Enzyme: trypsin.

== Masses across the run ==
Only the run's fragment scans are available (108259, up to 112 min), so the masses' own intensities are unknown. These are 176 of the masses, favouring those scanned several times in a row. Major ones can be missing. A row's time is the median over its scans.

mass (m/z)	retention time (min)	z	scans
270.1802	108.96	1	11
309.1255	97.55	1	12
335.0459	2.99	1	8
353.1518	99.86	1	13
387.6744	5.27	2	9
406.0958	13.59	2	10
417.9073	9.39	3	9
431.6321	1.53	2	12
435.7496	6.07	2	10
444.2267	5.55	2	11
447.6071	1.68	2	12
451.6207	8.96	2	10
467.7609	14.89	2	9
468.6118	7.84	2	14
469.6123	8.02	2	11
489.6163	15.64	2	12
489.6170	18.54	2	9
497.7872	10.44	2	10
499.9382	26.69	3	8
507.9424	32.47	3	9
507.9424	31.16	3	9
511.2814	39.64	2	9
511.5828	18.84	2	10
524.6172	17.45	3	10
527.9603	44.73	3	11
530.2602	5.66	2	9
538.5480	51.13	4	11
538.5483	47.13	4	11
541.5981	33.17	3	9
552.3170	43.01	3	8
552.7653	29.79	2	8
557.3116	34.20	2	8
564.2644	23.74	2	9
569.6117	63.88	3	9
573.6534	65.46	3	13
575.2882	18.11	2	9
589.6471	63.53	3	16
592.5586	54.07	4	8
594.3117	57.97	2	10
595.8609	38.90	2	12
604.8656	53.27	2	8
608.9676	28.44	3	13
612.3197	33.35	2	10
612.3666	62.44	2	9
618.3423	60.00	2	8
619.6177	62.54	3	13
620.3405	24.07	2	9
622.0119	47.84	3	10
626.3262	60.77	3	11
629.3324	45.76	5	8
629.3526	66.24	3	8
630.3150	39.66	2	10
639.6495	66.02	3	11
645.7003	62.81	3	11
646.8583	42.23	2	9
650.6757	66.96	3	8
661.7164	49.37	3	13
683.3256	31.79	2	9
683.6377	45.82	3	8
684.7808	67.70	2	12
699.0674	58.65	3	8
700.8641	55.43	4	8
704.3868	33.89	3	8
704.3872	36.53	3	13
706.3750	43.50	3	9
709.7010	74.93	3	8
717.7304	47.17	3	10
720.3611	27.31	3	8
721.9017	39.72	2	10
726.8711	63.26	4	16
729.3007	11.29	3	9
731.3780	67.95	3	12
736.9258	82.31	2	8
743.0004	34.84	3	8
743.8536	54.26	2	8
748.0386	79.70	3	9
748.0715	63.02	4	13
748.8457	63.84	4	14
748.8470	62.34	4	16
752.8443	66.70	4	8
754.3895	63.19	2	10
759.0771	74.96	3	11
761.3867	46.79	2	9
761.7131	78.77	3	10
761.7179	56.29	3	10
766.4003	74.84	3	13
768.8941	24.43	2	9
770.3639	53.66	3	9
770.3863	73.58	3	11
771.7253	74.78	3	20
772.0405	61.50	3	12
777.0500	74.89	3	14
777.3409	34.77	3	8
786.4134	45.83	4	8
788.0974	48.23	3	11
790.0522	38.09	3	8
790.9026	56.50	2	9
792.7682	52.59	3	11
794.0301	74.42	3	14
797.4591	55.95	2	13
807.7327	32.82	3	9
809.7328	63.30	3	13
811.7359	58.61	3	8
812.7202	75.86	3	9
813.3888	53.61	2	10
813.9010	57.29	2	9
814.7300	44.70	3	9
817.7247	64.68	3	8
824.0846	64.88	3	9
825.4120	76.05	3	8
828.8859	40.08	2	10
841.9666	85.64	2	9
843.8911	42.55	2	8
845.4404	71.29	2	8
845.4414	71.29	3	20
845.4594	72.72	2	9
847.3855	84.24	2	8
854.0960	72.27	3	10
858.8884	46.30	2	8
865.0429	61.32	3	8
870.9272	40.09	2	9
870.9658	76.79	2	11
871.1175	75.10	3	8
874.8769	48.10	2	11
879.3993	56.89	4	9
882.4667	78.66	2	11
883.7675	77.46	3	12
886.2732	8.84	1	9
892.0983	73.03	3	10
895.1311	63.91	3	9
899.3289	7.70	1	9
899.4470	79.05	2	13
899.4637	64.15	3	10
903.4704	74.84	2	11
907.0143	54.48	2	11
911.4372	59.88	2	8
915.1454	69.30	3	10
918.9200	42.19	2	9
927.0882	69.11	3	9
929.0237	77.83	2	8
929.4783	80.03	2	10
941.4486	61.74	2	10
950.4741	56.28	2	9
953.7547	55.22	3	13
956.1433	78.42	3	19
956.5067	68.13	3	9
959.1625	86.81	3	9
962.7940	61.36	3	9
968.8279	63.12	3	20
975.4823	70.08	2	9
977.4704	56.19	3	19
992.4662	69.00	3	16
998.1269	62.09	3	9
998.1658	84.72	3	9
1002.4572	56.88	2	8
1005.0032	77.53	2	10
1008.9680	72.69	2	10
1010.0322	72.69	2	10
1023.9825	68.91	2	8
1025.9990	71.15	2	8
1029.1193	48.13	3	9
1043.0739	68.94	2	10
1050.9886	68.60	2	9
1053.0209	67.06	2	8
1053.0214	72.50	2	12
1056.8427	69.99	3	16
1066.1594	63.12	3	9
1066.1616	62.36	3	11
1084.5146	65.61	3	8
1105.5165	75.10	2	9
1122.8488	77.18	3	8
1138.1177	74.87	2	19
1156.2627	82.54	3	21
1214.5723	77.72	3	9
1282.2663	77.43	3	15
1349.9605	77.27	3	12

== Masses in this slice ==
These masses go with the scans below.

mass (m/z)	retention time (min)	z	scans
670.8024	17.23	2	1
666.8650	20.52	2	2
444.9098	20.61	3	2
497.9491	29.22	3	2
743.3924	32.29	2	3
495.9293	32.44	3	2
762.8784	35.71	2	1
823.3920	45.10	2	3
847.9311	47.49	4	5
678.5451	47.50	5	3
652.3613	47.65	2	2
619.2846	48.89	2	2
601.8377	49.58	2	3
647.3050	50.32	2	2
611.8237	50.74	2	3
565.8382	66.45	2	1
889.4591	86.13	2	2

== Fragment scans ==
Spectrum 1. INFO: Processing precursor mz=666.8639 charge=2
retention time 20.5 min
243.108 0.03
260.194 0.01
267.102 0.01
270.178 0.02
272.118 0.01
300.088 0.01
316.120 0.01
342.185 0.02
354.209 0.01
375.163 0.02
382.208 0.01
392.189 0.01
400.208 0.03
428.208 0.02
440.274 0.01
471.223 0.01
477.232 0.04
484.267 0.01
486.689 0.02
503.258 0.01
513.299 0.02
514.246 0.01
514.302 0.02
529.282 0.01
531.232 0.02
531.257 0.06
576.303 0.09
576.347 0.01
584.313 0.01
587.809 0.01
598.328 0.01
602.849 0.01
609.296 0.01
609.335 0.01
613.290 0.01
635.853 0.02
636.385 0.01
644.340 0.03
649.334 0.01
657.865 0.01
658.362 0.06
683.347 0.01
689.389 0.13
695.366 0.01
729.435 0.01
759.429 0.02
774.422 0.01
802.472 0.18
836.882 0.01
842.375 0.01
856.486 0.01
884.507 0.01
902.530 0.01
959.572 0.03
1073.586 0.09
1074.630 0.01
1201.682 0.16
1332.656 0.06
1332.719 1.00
Likeliest peptide: MKDGVILVNTSR
Confidence in the match: firm
Runners-up: none found
Fragment annotation:
* 477.232 = y4
* 576.303 = y5
* 689.389 = y6
* 802.472 = y7
* 1073.586 = y10
* 1201.682 = y11
* 375.163 = b3
* 531.257 = b5
* 644.340 = b6
* 856.486 = b8
* 884.507 = y8-NH3
* 503.258 = a5
* 657.865 = precursor-H2O++
* 1332.719 = precursor
* 270.178 = internal GVI

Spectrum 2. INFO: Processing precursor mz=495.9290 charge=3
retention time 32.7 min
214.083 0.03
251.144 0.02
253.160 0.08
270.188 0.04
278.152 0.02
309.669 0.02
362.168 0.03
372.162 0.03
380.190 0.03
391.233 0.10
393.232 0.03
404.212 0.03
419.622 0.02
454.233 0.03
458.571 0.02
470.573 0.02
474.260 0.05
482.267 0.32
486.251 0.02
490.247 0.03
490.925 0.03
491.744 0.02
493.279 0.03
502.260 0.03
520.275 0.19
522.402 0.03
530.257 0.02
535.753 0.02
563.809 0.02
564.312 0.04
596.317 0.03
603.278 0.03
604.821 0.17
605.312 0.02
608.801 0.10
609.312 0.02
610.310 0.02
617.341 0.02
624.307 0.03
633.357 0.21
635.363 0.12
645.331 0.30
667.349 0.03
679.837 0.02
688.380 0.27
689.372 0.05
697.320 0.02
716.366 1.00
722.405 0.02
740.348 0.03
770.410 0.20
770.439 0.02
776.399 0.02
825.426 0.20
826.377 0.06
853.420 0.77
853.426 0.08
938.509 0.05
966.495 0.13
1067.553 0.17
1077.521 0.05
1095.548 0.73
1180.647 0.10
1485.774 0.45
Likeliest peptide: IRPDYAHIELMK
Confidence in the match: firm
Runners-up: none found
Fragment annotation:
* 278.152 = y2
* 391.233 = y3
* 520.275 = y4
* 633.357 = y5
* 770.410 = y6
* 608.801 = y10++
* 270.188 = b2
* 482.267 = b4
* 645.331 = b5
* 716.366 = b6
* 853.426 = b7
* 966.495 = b8
* 1095.548 = b9
* 604.821 = b10++
* 502.260 = y4-H2O
* 253.160 = b2-NH3
* 825.426 = a7
* 938.509 = a8
* 1067.553 = a9
* 490.247 = precursor-NH3+++
* 1485.774 = precursor
* 372.162 = internal YAH
* 380.190 = internal HIE
* 697.320 = internal PDYAHI

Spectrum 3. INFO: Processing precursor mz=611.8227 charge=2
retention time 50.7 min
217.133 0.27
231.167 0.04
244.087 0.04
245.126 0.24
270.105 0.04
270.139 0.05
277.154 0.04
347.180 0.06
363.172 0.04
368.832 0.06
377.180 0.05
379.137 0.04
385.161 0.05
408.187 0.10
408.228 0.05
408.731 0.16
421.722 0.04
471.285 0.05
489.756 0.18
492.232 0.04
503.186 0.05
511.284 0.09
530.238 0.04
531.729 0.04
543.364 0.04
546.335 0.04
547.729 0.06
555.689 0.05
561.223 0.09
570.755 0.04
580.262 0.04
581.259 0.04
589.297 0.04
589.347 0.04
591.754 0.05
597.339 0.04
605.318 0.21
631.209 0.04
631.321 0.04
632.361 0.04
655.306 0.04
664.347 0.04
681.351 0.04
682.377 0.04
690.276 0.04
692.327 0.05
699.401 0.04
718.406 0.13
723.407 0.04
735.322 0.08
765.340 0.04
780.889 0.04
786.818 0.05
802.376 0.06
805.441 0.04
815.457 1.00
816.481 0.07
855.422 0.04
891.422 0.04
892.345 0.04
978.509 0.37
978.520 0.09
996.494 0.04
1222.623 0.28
Likeliest peptide: no confident match

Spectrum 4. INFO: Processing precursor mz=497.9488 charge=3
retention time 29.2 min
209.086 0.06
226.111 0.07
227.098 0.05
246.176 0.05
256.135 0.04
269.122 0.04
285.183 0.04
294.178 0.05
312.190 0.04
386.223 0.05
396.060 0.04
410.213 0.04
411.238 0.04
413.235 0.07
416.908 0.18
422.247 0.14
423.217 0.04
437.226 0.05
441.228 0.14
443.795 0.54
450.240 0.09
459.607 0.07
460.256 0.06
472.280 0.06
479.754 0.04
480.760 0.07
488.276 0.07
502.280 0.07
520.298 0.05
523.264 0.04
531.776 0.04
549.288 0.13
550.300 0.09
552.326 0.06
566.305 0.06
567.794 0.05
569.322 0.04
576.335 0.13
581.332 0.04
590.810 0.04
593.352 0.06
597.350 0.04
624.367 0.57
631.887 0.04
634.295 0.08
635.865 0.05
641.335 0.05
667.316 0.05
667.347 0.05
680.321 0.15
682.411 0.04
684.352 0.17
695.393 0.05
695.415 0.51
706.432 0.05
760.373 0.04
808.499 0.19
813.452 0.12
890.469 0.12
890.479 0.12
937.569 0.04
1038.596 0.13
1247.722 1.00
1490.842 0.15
Likeliest peptide: DKPLTEIAGHAIVK
Confidence in the match: good
Runners-up: none found
Fragment annotation:
* 246.176 = y2
* 624.367 = y6
* 695.415 = y7
* 808.499 = y8
* 1038.596 = y10
* 576.335 = y11++
* 459.607 = y13+++
* 684.352 = b6
* 531.776 = b10++
* 227.098 = b2-NH3
* 667.316 = b6-NH3
* 523.264 = b10-NH3++

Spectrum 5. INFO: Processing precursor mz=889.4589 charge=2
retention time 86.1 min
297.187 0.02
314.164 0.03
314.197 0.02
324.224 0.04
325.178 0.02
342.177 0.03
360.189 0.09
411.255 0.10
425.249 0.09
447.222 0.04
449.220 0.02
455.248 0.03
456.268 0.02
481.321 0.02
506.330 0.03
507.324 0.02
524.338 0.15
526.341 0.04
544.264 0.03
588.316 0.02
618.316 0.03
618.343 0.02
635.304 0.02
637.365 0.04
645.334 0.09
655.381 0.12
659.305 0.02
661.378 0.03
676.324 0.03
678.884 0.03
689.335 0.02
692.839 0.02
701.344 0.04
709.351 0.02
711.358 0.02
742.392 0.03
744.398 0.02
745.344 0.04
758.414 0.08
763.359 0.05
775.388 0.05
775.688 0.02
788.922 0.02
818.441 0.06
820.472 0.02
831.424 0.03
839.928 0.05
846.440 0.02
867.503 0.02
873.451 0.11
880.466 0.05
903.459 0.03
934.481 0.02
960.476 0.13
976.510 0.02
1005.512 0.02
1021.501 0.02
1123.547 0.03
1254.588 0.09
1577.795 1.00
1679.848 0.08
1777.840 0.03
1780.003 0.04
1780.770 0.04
Likeliest peptide: VTPLLMYSDLGYVIHG
Confidence in the match: firm
Runners-up: none found
Fragment annotation:
* 425.249 = y4
* 588.316 = y5
* 645.334 = y6
* 758.414 = y7
* 873.451 = y8
* 960.476 = y9
* 1123.547 = y10
* 1254.588 = y11
* 1577.795 = y14
* 839.928 = y15++
* 411.255 = b4
* 524.338 = b5
* 655.381 = b6
* 818.441 = b7
* 506.330 = b5-H2O
* 637.365 = b6-H2O
* 880.466 = precursor-H2O++

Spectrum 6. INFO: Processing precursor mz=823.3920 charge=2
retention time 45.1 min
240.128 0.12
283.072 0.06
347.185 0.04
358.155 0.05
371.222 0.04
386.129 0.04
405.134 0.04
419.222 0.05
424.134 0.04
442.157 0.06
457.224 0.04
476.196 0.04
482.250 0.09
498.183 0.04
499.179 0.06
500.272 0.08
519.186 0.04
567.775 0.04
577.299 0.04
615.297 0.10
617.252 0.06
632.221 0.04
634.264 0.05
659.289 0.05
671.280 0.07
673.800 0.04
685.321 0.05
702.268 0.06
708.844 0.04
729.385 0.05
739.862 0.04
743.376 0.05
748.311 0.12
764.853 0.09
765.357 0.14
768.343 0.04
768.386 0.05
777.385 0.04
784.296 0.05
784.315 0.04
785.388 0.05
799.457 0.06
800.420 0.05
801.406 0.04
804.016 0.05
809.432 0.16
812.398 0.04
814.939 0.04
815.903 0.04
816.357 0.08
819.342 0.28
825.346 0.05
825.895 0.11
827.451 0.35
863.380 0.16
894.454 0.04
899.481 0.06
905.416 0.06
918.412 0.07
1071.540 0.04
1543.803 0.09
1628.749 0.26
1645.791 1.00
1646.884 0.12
Likeliest peptide: none found

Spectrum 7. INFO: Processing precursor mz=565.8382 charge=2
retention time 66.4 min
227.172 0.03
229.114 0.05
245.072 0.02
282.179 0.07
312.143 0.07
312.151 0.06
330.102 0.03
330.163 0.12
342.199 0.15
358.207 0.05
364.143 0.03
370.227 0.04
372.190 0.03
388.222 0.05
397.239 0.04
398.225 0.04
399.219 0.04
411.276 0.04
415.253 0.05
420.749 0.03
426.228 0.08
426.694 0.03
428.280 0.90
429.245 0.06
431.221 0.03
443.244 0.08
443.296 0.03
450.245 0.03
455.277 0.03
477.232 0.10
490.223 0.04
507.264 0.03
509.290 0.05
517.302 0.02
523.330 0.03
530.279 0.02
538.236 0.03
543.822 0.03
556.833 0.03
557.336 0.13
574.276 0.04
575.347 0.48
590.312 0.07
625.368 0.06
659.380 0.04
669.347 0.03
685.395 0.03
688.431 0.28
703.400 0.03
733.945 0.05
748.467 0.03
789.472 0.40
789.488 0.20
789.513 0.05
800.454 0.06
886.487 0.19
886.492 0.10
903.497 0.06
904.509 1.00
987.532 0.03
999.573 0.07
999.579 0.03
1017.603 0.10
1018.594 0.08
Likeliest peptide: ILDTLFPIAK
Confidence in the match: firm
Runners-up: none found
Fragment annotation:
* 428.280 = y4
* 575.347 = y5
* 688.431 = y6
* 789.488 = y7
* 904.509 = y8
* 1017.603 = y9
* 509.290 = y9++
* 227.172 = b2
* 342.199 = b3
* 443.244 = b4
* 703.400 = b6
* 800.454 = b7
* 886.492 = y8-H2O
* 999.579 = y9-H2O
* 685.395 = b6-H2O
* 415.253 = a4
* 556.833 = precursor-H2O++
* 557.336 = precursor-NH3++
* 282.179 = internal PIA
* 312.151 = internal LDT-H2O
* 330.163 = internal LDT
* 358.207 = internal LFP
* 429.245 = internal FPIA
* 477.232 = internal DTLF

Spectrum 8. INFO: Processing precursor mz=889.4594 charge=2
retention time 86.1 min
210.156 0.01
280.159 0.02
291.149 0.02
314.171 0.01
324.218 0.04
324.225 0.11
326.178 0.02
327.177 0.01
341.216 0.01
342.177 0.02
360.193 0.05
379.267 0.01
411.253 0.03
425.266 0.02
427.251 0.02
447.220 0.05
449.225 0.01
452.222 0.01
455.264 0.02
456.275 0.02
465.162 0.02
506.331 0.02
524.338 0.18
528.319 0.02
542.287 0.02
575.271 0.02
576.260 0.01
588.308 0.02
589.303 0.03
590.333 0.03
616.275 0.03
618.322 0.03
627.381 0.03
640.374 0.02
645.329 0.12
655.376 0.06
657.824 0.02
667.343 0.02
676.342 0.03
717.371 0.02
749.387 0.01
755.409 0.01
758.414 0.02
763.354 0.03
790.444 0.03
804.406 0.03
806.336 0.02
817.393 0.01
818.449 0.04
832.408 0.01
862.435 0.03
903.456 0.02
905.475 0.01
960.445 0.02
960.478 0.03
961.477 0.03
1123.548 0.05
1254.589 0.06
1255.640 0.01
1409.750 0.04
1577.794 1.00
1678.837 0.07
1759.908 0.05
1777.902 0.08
The same precursor as scan 5 and at about the same time. The peaks in common include scan 5's b7, y5, y6, y7, y9, y10, y11 and y14.
Likeliest peptide: VTPLLMYSDLGYVIHG
Confidence in the match: firm
Runners-up: none found
Fragment annotation:
* 326.178 = y3
* 588.308 = y5
* 645.329 = y6
* 758.414 = y7
* 960.478 = y9
* 1123.548 = y10
* 1254.589 = y11
* 1577.794 = y14
* 1678.837 = y15
* 411.253 = b4
* 524.338 = b5
* 655.376 = b6
* 818.449 = b7
* 905.475 = b8
* 280.159 = b3-H2O
* 506.331 = b5-H2O
* 627.381 = a6
* 790.444 = a7
* 1777.902 = precursor
* 324.225 = internal PLL
* 455.264 = internal PLLM
* 961.477 = y9 M+1

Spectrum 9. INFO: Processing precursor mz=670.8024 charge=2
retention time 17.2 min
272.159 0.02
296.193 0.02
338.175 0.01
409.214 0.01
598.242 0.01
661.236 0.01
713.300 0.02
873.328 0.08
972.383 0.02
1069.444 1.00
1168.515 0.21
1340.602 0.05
Likeliest peptide: TAVPVC[+57.0215]C[+57.0215]GSAYR
Confidence in the match: good
Runners-up: none found
Fragment annotation:
* 338.175 = y2
* 409.214 = y3
* 713.300 = y6
* 873.328 = y7
* 972.383 = y8
* 1069.444 = y9
* 1168.515 = y10
* 272.159 = b3
* 1340.602 = precursor
* 296.193 = internal VPV
* 661.236 = internal PVC[+57.0215]C[+57.0215]GS

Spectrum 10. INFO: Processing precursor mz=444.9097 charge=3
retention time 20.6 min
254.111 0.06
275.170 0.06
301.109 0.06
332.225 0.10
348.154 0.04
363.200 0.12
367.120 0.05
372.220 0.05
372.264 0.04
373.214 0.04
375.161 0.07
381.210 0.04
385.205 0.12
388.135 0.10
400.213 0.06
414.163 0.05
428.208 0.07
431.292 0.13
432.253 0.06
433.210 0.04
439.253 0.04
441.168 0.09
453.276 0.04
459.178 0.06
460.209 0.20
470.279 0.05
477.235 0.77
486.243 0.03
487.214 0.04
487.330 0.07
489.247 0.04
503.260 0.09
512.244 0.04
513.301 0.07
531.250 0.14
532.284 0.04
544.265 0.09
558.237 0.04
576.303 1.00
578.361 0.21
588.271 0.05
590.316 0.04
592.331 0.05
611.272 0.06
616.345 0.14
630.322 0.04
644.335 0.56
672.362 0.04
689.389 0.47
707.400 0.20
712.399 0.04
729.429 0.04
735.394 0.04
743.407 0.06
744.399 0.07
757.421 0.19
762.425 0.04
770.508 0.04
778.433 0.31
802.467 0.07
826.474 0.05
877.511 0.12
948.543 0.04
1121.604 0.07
The same neutral mass as scan 1, at another charge and at about the same time. The peaks in common include that scan's b3, b5, b6, y4, y5, y6 and y7.
Likeliest peptide: MKDGVILVNTSR
Confidence in the match: good
Runners-up: none found
Fragment annotation:
* 363.200 = y3
* 477.235 = y4
* 576.303 = y5
* 689.389 = y6
* 802.467 = y7
* 375.161 = b3
* 531.250 = b5
* 644.335 = b6
* 757.421 = b7
* 460.209 = y4-NH3
* 672.362 = y6-NH3
* 592.331 = y11-H2O++
* 503.260 = a5
* 616.345 = a6
* 385.205 = internal DGVI
* 400.213 = internal KDGV

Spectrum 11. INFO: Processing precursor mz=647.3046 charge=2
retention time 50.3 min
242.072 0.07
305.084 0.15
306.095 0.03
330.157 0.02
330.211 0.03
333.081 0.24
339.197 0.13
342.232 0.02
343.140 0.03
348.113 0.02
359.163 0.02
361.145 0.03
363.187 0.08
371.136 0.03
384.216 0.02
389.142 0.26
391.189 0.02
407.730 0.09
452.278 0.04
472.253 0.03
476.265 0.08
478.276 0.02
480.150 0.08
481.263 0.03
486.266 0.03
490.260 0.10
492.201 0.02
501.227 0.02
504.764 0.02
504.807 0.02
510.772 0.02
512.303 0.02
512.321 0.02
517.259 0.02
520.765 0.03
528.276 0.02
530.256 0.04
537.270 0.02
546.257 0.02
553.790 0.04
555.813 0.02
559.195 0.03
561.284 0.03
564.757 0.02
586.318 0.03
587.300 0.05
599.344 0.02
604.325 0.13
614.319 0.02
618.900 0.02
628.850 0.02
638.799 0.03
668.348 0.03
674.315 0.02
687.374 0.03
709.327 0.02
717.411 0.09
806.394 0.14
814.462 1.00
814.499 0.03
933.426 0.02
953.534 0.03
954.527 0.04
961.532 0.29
Likeliest peptide: [+57.0215]-DC[+57.0215]FPIQLSEK
Confidence in the match: good
Runners-up: none found
Fragment annotation:
* 363.187 = y3
* 476.265 = y4
* 604.325 = y5
* 717.411 = y6
* 814.462 = y7
* 407.730 = y7++
* 961.532 = y8
* 481.263 = y8++
* 561.284 = y9++
* 333.081 = b2
* 480.150 = b3
* 586.318 = y5-H2O
* 587.300 = y5-NH3
* 472.253 = y8-H2O++
* 559.195 = b4-H2O
* 305.084 = a2
* 638.799 = precursor-NH3++
* 339.197 = internal PIQ
* 486.266 = internal FPIQ

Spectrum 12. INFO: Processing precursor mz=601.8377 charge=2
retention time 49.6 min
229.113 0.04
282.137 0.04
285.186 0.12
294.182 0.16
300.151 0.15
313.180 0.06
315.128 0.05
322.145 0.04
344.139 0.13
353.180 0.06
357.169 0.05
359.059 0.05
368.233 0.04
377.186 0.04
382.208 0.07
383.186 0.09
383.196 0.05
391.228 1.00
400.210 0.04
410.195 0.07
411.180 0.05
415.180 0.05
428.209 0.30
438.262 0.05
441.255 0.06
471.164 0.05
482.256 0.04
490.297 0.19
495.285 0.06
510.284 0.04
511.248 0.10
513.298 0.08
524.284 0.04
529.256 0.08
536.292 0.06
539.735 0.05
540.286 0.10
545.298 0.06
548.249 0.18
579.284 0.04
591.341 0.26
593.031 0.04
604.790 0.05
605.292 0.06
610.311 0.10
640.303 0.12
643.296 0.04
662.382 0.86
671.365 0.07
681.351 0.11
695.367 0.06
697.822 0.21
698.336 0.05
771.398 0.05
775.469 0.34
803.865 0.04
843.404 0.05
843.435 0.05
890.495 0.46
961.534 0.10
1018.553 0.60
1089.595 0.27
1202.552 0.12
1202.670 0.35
Likeliest peptide: LAGADIATVPFK
Confidence in the match: firm
Runners-up: none found
Fragment annotation:
* 294.182 = y2
* 391.228 = y3
* 490.297 = y4
* 591.341 = y5
* 662.382 = y6
* 775.469 = y7
* 890.495 = y8
* 961.534 = y9
* 1018.553 = y10
* 1089.595 = y11
* 545.298 = y11++
* 428.209 = b5
* 536.292 = y11-H2O++
* 695.367 = b8-H2O
* 1202.670 = precursor
* 300.151 = internal ADI
* 315.128 = internal AGAD

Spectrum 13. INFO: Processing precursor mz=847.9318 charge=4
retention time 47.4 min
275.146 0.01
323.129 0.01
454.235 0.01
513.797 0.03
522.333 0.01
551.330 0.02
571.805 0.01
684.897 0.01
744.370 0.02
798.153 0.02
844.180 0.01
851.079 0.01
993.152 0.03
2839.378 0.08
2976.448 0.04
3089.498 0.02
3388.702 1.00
Likeliest peptide: SLVIHPATTTHSQC[+57.0215]TEEELLDQGIKPNTIR
Confidence in the match: tentative
Runners-up: none found
Fragment annotation:
* 513.797 = y9++
* 744.370 = y19+++
* 2839.378 = y25
* 2976.448 = y26
* 3089.498 = y27
* 3388.702 = precursor

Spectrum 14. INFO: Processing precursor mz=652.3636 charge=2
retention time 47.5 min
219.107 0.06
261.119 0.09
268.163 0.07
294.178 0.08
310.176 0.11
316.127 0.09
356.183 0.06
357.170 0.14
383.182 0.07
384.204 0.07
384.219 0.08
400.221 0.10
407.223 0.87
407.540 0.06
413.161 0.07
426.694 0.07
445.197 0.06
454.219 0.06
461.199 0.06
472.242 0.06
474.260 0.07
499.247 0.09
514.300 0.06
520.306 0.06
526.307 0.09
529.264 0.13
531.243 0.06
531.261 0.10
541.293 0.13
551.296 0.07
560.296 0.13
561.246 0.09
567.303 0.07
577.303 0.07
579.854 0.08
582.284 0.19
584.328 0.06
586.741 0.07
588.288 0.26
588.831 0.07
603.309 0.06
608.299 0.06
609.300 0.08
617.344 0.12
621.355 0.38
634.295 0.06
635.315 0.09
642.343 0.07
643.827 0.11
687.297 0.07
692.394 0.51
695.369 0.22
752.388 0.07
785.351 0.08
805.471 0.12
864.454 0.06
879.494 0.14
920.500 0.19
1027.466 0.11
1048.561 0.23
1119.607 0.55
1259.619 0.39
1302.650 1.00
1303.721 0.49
Likeliest peptide: ALAGADIATIPYK
Confidence in the match: firm
Runners-up: none found
Fragment annotation:
* 310.176 = y2
* 407.223 = y3
* 520.306 = y4
* 621.355 = y5
* 692.394 = y6
* 805.471 = y7
* 920.500 = y8
* 1048.561 = y10
* 1119.607 = y11
* 560.296 = y11++
* 384.219 = b5
* 499.247 = b6
* 551.296 = y11-H2O++
* 879.494 = b10-H2O
* 1303.721 = precursor

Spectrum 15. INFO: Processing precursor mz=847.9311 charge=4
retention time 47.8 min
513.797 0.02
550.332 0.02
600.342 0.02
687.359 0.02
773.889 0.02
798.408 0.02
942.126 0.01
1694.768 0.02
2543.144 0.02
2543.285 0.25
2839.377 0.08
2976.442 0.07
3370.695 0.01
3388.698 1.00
Likeliest peptide: SLVIHPATTTHSQC[+57.0215]TEEELLDQGIKPNTIR
Confidence in the match: tentative
Runners-up: none found
Fragment annotation:
* 600.342 = y5
* 513.797 = y9++
* 2839.377 = y25
* 2976.442 = y26
* 550.332 = b5
* 687.359 = b13++
* 3388.698 = precursor

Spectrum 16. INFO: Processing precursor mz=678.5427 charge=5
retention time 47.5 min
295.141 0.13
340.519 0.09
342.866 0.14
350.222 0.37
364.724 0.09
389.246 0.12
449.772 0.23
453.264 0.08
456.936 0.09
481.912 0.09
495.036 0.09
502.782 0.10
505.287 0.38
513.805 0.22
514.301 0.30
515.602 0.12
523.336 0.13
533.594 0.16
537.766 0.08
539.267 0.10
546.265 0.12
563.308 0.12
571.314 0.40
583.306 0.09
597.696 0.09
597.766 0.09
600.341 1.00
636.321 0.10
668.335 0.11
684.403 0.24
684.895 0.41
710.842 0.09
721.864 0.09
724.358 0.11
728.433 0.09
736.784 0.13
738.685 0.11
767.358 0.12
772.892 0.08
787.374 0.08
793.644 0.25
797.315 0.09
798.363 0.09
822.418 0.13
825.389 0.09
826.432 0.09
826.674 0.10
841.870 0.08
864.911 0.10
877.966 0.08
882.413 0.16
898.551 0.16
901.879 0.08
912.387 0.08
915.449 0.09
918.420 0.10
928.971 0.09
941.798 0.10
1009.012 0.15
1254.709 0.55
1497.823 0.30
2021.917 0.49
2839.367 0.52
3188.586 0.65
Likeliest peptide: SLVIHPATTTHSQC[+57.0215]TEEELLDQGIKPNTIR
Confidence in the match: good
Runners-up: none found
Fragment annotation:
* 389.246 = y3
* 600.341 = y5
* 728.433 = y6
* 364.724 = y6++
* 898.551 = y8
* 449.772 = y8++
* 513.805 = y9++
* 342.866 = y9+++
* 571.314 = y10++
* 1254.709 = y11
* 684.403 = y12++
* 877.966 = y15++
* 2839.367 = y25
* 3188.586 = y28
* 767.358 = b14++
* 882.413 = b16++
* 2021.917 = b18
* 583.306 = y5-NH3
* 505.287 = y9-NH3++

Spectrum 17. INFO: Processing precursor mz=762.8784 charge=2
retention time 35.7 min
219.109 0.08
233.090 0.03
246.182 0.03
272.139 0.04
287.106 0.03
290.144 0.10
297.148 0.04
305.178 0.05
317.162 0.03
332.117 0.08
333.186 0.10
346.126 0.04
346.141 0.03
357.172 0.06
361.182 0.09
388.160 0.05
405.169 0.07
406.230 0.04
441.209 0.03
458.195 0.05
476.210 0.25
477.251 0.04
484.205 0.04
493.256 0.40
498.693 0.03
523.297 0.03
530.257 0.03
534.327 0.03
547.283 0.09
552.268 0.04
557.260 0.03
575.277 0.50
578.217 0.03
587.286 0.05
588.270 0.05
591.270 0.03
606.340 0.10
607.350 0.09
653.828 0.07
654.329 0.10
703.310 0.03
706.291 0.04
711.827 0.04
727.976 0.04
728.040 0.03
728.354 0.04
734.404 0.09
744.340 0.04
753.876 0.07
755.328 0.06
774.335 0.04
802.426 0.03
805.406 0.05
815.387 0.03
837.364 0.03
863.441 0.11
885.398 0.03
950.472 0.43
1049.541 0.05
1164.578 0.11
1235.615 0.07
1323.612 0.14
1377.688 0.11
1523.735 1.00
Likeliest peptide: FAAADVSEQISTASK
Confidence in the match: firm
Runners-up: none found
Fragment annotation:
* 305.178 = y3
* 406.230 = y4
* 493.256 = y5
* 606.340 = y6
* 734.404 = y7
* 863.441 = y8
* 950.472 = y9
* 1049.541 = y10
* 1164.578 = y11
* 1235.615 = y12
* 653.828 = y13++
* 1377.688 = y14
* 219.109 = b2
* 290.144 = b3
* 361.182 = b4
* 476.210 = b5
* 575.277 = b6
* 272.139 = b3-H2O
* 458.195 = b5-H2O
* 557.260 = b6-H2O
* 547.283 = a6
* 753.876 = precursor-H2O++
* 357.172 = internal AADV
* 654.329 = y13++ M+1

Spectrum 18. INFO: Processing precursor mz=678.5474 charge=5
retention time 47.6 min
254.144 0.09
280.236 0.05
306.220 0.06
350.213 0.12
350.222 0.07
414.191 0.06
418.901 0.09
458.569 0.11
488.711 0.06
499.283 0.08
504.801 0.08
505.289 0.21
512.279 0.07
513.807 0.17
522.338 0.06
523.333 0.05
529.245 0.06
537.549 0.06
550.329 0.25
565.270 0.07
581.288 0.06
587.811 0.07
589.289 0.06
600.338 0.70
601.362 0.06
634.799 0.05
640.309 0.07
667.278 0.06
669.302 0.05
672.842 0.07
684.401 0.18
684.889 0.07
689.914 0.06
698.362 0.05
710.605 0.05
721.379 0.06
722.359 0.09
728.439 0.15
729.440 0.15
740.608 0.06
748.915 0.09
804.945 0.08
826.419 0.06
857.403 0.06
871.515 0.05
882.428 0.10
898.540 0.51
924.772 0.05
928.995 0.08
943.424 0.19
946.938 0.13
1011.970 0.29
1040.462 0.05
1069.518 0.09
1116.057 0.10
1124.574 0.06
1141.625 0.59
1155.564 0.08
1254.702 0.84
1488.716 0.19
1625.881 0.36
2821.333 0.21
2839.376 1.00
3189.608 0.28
Same precursor as scan 16 and at about the same time. Recurring here: that scan's b16++, y5, y6, y8, y9++, y11, y12++ and y25.
Likeliest peptide: SLVIHPATTTHSQC[+57.0215]TEEELLDQGIKPNTIR
Confidence in the match: good
Runners-up: none found
Fragment annotation:
* 600.338 = y5
* 728.439 = y6
* 898.540 = y8
* 513.807 = y9++
* 1141.625 = y10
* 1254.702 = y11
* 418.901 = y11+++
* 684.401 = y12++
* 748.915 = y13++
* 1625.881 = y14
* 1116.057 = y19++
* 857.403 = y22+++
* 2839.376 = y25
* 1488.716 = y26++
* 550.329 = b5
* 458.569 = b13+++
* 882.428 = b16++
* 946.938 = b17++
* 504.801 = y9-H2O++
* 505.289 = y9-NH3++
* 804.945 = y14-NH3++
* 2821.333 = y25-H2O
* 522.338 = a5

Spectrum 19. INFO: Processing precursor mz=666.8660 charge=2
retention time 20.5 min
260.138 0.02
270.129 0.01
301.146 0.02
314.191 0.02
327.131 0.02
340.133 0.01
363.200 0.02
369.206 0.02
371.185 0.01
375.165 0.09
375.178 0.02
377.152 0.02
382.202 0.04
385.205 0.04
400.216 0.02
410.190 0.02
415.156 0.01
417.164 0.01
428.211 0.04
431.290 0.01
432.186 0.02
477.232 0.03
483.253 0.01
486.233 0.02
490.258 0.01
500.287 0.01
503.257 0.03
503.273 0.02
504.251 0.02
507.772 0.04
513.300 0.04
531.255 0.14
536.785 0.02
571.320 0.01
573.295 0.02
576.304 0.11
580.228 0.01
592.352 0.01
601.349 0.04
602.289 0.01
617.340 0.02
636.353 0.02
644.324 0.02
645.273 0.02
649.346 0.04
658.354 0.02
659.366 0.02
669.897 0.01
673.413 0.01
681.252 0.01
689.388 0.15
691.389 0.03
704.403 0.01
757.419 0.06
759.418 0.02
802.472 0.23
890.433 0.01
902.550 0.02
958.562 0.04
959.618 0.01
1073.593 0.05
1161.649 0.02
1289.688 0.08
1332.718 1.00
Same precursor as scan 1 and at about the same time. The peaks in common include that scan's b3, b5, y4, y5, y6, y7 and y10.
Likeliest peptide: MKDGVILVNTSR
Confidence in the match: firm
Runners-up: none found
Fragment annotation:
* 363.200 = y3
* 477.232 = y4
* 576.304 = y5
* 689.388 = y6
* 802.472 = y7
* 958.562 = y9
* 1073.593 = y10
* 601.349 = y11++
* 260.138 = b2
* 375.165 = b3
* 432.186 = b4
* 531.255 = b5
* 757.419 = b7
* 415.156 = b4-NH3
* 503.257 = a5
* 658.354 = precursor-NH3++
* 1332.718 = precursor
* 301.146 = internal KDG
* 385.205 = internal DGVI
* 400.216 = internal KDGV

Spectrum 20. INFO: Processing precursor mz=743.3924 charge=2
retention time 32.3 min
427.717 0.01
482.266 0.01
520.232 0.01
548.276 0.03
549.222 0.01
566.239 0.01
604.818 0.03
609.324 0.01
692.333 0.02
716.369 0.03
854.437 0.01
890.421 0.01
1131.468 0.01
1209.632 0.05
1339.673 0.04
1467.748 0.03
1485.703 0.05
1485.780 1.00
The same neutral mass as scan 2, at another charge and at about the same time. The peaks in common include that scan's b4, b6 and b10++.
Likeliest peptide: IRPDYAHIELMK
Confidence in the match: good
Runners-up: none found
Fragment annotation:
* 482.266 = b4
* 716.369 = b6
* 548.276 = b9++
* 604.818 = b10++
* 1339.673 = b11
* 1485.780 = precursor

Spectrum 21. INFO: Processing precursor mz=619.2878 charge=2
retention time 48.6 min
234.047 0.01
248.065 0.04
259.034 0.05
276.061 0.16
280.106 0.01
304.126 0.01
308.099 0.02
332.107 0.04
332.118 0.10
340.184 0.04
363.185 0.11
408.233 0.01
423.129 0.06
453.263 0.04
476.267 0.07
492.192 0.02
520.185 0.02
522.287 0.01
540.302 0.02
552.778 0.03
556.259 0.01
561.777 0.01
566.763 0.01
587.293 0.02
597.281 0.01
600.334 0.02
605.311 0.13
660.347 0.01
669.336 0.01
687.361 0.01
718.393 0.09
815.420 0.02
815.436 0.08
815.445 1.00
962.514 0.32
Likeliest peptide: DC[+57.0215]FPIQ[+0.9840]LSEK
Confidence in the match: firm
Runners-up: none found
Fragment annotation:
* 363.185 = y3
* 476.267 = y4
* 605.311 = y5
* 718.393 = y6
* 815.445 = y7
* 408.233 = y7++
* 962.514 = y8
* 561.777 = y9++
* 276.061 = b2
* 423.129 = b3
* 520.185 = b4
* 587.293 = y5-H2O
* 248.065 = a2
* 492.192 = a4
* 340.184 = internal PIQ[+0.9840]
* 540.302 = internal PIQ[+0.9840]LS
* 669.336 = internal PIQ[+0.9840]LSE

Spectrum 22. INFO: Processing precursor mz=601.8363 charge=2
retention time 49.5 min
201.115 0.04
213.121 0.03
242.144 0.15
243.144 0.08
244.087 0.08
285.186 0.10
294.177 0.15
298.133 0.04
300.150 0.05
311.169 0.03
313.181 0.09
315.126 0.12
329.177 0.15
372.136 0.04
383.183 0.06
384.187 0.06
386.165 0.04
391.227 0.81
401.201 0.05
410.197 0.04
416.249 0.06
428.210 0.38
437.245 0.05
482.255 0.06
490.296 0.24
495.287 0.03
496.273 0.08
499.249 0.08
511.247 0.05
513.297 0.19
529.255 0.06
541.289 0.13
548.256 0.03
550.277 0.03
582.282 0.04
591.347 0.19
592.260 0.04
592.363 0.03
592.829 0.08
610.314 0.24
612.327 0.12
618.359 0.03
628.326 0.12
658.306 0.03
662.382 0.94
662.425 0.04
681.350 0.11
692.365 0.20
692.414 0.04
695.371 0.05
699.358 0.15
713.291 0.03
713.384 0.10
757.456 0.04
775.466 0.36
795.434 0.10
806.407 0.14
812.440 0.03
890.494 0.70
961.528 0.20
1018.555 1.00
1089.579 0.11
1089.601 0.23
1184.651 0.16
Same precursor as scan 12 and at about the same time. The peaks in common include scan 12's y4, y5, y6, y7, y8, y9, y10 and y11.
Likeliest peptide: LAGADIATVPFK
Confidence in the match: firm
Runners-up: none found
Fragment annotation:
* 294.177 = y2
* 391.227 = y3
* 490.296 = y4
* 591.347 = y5
* 662.382 = y6
* 775.466 = y7
* 890.494 = y8
* 961.528 = y9
* 1018.555 = y10
* 1089.601 = y11
* 242.144 = b3
* 313.181 = b4
* 428.210 = b5
* 541.289 = b6
* 612.327 = b7
* 713.384 = b8
* 812.440 = b9
* 757.456 = y7-H2O
* 437.245 = y8-NH3++
* 410.197 = b5-H2O
* 695.371 = b8-H2O
* 513.297 = a6
* 592.829 = precursor-H2O++
* 315.126 = internal AGAD
* 401.201 = internal DIAT

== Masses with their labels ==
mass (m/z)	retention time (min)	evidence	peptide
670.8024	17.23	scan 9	TAVPVC[+57.0215]C[+57.0215]GSAYR
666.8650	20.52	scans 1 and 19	MKDGVILVNTSR
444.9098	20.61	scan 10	MKDGVILVNTSR
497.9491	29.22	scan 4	DKPLTEIAGHAIVK
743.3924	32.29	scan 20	IRPDYAHIELMK
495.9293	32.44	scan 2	IRPDYAHIELMK
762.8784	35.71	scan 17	FAAADVSEQISTASK
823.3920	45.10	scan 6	unlabelled
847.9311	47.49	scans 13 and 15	SLVIHPATTTHSQC[+57.0215]TEEELLDQGIKPNTIR (uncertain)
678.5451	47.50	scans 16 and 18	SLVIHPATTTHSQC[+57.0215]TEEELLDQGIKPNTIR
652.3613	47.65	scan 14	ALAGADIATIPYK
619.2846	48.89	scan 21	DC[+57.0215]FPIQ[+0.9840]LSEK
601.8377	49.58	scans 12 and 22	LAGADIATVPFK
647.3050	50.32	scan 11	[+57.0215]-DC[+57.0215]FPIQLSEK
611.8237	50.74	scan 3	unlabelled
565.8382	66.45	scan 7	ILDTLFPIAK
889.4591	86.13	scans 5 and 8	VTPLLMYSDLGYVIHG